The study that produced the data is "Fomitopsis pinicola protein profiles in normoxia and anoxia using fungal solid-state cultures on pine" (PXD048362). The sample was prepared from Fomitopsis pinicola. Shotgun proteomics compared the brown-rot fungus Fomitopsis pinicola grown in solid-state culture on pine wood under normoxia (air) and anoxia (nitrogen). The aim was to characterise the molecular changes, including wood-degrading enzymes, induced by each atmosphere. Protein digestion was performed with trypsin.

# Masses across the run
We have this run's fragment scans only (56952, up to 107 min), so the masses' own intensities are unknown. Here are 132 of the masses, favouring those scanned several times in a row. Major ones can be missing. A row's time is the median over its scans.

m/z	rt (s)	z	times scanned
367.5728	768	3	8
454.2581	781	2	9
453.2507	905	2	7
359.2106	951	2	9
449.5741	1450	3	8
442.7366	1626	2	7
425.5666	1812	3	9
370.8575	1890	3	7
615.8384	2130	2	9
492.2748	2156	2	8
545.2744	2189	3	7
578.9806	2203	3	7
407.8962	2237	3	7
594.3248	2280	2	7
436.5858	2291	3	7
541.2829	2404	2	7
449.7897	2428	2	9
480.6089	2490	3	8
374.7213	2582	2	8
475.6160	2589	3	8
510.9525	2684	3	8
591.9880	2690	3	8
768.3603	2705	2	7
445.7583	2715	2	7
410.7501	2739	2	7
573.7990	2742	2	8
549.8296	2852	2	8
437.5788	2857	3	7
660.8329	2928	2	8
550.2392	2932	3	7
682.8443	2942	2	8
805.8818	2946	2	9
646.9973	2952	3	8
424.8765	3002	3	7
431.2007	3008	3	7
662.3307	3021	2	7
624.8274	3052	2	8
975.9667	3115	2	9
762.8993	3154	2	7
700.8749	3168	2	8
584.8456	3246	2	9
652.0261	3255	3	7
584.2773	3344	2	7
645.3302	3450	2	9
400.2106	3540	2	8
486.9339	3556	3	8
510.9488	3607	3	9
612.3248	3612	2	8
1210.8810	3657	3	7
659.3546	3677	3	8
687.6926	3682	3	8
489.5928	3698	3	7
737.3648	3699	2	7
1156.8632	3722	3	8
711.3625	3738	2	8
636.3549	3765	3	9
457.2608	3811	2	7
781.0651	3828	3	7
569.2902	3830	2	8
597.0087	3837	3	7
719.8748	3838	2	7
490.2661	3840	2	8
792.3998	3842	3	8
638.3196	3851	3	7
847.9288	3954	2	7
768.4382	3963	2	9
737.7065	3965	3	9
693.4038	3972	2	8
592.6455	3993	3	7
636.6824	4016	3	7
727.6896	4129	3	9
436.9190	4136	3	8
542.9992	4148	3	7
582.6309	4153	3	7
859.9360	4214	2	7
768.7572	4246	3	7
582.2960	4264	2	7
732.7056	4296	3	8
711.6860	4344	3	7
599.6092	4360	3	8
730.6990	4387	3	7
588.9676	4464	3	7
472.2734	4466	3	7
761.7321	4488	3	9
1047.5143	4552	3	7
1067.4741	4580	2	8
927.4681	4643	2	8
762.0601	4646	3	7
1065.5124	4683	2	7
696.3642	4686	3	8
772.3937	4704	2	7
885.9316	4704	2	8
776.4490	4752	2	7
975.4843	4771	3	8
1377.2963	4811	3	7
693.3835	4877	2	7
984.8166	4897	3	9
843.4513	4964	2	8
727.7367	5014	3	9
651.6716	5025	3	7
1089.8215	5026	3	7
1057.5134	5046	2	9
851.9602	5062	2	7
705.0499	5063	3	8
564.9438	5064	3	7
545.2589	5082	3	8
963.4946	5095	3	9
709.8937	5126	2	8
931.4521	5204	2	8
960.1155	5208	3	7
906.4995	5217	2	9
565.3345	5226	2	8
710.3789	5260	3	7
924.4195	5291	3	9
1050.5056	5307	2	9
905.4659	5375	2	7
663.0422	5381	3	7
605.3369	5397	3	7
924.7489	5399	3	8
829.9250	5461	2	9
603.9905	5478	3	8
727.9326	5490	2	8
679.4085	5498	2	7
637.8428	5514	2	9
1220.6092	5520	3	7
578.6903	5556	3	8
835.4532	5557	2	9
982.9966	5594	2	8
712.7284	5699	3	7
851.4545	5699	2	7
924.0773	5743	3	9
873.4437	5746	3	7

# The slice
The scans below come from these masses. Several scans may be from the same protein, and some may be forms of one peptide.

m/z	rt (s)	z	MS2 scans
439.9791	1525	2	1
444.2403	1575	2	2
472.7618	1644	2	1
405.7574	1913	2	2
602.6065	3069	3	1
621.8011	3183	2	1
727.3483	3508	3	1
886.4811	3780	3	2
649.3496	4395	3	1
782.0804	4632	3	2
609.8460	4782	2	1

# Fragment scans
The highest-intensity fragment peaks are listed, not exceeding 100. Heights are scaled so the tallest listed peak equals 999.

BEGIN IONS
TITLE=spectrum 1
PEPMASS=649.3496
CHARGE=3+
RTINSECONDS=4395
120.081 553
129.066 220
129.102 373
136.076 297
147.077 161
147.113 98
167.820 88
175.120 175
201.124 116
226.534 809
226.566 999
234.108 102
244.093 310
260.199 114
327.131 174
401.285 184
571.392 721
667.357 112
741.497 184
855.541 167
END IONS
Peptide: GADLNEKESFNGLGIILR
Estimated probability: 90%
Peak annotations: F immonium = 120.08 | b2+ = 129.07 | y1+ = 175.12 | b3+ = 244.09 | y3+ = 401.29 | y5+ = 571.39 | y7+ = 741.50 | y8+ = 855.54

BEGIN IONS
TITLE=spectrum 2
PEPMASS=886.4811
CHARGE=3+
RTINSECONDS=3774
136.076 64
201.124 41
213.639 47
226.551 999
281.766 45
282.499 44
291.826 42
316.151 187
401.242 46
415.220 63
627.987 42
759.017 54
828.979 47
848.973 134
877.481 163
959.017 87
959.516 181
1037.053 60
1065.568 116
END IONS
Peptide: LSDLVGGVYGPGASSASTGLQAGRPVIK
Estimated probability: 90%
Peak annotations: Y immonium = 136.08 | b2+ = 201.12 | b3+ = 316.15 | internal-SDLV = 415.22 | y18++ = 848.97 | y19++ = 877.48 | y20++ = 959.02 | y20++ isotope = 959.52 | y22++ = 1037.05 | y23++ = 1065.57

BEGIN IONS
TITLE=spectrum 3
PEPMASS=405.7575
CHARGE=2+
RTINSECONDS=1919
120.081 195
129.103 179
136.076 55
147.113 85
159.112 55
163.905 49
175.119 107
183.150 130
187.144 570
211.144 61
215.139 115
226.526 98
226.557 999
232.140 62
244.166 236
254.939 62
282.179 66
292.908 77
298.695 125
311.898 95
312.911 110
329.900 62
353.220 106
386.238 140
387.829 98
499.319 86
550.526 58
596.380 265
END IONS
Peptide: TLPLAAPK
Estimated probability: 99%
Peak annotations: y1-H2O+ = 129.10 | y1+ = 147.11 | a2+ = 187.14 | b2+ = 215.14 | y2+ = 244.17 | y6++ = 298.70 | internal-PLAA = 353.22 | y4+ = 386.24 | y5+ = 499.32 | y6+ = 596.38

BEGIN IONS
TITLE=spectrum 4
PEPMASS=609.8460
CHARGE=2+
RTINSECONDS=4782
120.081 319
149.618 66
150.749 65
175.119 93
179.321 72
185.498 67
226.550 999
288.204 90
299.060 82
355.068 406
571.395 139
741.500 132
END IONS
Compared with scan 1, this peptide measures about 727.35 Da lighter. Shared peaks include scan 1's y1+, y5+ and y7+.
Peptide: ESFNGLGIILR
Estimated probability: 90%
Peak annotations: F immonium = 120.08 | y1+ = 175.12 | y2+ = 288.20 | y5+ = 571.40 | y7+ = 741.50

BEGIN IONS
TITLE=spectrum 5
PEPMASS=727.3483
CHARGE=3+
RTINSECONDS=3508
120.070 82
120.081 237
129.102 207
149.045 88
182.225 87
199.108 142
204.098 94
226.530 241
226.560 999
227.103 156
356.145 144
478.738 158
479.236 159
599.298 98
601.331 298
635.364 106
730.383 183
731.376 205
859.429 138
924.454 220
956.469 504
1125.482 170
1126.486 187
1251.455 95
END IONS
Peptide: VGDYYYHGLGVPEEPETVR
Estimated probability: 90%
Peak annotations: a2+ = 129.10 | internal-PEE = 356.15 | y8++ = 478.74 | y8++ isotope = 479.24 | y5+ = 601.33 | y6+ = 730.38 | y7+ = 859.43 | y8+ = 956.47 | b10+ = 1125.48 | b10+ isotope = 1126.49

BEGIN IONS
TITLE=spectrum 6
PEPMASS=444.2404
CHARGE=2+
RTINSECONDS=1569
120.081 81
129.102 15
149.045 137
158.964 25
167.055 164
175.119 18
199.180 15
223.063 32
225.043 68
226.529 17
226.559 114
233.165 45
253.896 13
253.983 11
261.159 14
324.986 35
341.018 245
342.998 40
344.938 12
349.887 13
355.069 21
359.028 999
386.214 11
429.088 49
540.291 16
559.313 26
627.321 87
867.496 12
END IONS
Peptide: FLSGPPGGR
Estimated probability: 90%
Peak annotations: F immonium = 120.08 | y1+ = 175.12 | a2+ = 233.17 | b2+ = 261.16 | y4+ = 386.21 | y6+ = 540.29 | y7+ = 627.32

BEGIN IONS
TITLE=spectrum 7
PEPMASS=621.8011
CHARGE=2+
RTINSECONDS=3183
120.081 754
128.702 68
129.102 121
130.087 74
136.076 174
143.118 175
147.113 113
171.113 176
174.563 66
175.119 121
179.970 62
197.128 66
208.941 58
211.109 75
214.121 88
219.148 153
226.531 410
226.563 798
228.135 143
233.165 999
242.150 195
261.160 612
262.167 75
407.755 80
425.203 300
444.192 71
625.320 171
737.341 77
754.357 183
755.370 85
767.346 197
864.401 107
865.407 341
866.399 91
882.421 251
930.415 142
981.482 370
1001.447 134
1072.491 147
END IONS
Peptide: VAAAYFENAMR
Estimated probability: 99%
Peak annotations: F immonium = 120.08 | Y immonium = 136.08 | a2+ = 143.12 | b2+ = 171.11 | y1+ = 175.12 | b3+ = 242.15 | y6+ = 767.35 | b8+ = 866.40 | y7+ = 930.42 | y8+ = 1001.45 | y9+ = 1072.49
Looks chimeric with: LFVQESIYDK [z=2] - y1+ = 147.11 | b2+ = 261.16 | y3+ = 425.20 | y5+ = 625.32 | y6+ = 754.36 | y7+ = 882.42

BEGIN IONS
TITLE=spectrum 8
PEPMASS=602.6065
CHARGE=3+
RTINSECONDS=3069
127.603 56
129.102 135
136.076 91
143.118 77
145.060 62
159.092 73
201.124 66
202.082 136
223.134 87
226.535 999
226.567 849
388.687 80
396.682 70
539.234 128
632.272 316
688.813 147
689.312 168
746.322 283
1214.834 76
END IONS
Peptide: SGGLDLWGEDESDNRR
Estimated probability: 99%
Peak annotations: b2+ = 145.06 | W immonium = 159.09 | b3+ = 202.08 | y3++ = 223.13 | y6++ = 388.69 | y9++ = 539.23 | y10++ = 632.27 | y11++ = 688.81 | y11++ isotope = 689.31 | y12++ = 746.32

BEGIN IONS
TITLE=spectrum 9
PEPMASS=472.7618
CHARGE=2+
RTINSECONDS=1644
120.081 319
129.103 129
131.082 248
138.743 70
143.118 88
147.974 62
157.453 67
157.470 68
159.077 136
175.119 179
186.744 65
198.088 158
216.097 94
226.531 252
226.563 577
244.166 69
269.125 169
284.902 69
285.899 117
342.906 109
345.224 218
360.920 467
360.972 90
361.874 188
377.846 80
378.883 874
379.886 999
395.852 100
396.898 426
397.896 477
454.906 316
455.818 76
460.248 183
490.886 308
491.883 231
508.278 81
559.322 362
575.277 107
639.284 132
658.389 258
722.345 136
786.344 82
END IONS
Peptide: AGSAVVDGLR
Estimated probability: 99%
Peak annotations: y1+ = 175.12 | b3-H2O+ = 198.09 | b3+ = 216.10 | b4-H2O+ = 269.13 | y3+ = 345.22 | y4+ = 460.25 | y5+ = 559.32 | y6+ = 658.39

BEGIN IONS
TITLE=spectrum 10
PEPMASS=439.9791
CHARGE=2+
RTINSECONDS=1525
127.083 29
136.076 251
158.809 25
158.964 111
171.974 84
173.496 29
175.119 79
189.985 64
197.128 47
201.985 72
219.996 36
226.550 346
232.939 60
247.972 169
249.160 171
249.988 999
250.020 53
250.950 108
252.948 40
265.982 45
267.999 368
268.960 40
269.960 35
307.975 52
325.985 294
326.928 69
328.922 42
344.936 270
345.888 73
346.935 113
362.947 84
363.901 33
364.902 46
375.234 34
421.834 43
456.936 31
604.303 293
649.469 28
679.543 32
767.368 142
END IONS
Peptide: unassigned

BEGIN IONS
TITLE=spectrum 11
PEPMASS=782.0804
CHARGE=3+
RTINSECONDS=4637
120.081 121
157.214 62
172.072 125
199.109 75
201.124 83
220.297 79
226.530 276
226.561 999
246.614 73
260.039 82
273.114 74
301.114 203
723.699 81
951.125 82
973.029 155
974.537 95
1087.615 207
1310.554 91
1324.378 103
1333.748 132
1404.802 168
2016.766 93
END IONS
Peptide: GNEVAQNNLAFVLDQDKSILR
Estimated probability: 90%
Peak annotations: F immonium = 120.08 | b2+ = 172.07 | a3+ = 273.11 | b3+ = 301.11 | y17++ = 973.03 | y8+ = 974.54 | y9+ = 1087.62 | y11+ = 1333.75 | y12+ = 1404.80

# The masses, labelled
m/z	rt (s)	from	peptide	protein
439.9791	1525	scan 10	unlabelled	-
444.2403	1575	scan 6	FLSGPPGGR	HCP-like protein (S8EC46)
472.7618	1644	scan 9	AGSAVVDGLR	O-acetylhomoserine ami (S8DSV5)
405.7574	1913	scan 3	TLPLAAPK	HCP-like protein (S8EC46)
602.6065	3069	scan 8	SGGLDLWGEDESDNRR	HCP-like protein (S8EC46)
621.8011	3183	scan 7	VAAAYFENAMR	HCP-like protein (S8EC46)
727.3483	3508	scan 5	VGDYYYHGLGVPEEPETVR	HCP-like protein (S8EC46)
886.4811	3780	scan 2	LSDLVGGVYGPGASSASTGLQAGRPVIK	HCP-like protein (S8EC46)
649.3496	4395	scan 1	GADLNEKESFNGLGIILR	HCP-like protein (S8EC46)
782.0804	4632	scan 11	GNEVAQNNLAFVLDQDKSILR	HCP-like protein (S8EC46)
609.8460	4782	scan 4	ESFNGLGIILR	HCP-like protein (S8EC46)

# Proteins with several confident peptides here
- Scans 1, 2, 3, 4, 5, 6, 7, 8 and 11: 9 peptides of HCP-like protein (FOMPIDRAFT_1143800, S8EC46, Fomitopsis schrenkii). These scans cover residues 272-316, 449-466, 510-520, 603-623, 659-677 and 756-771 of its 933 residues.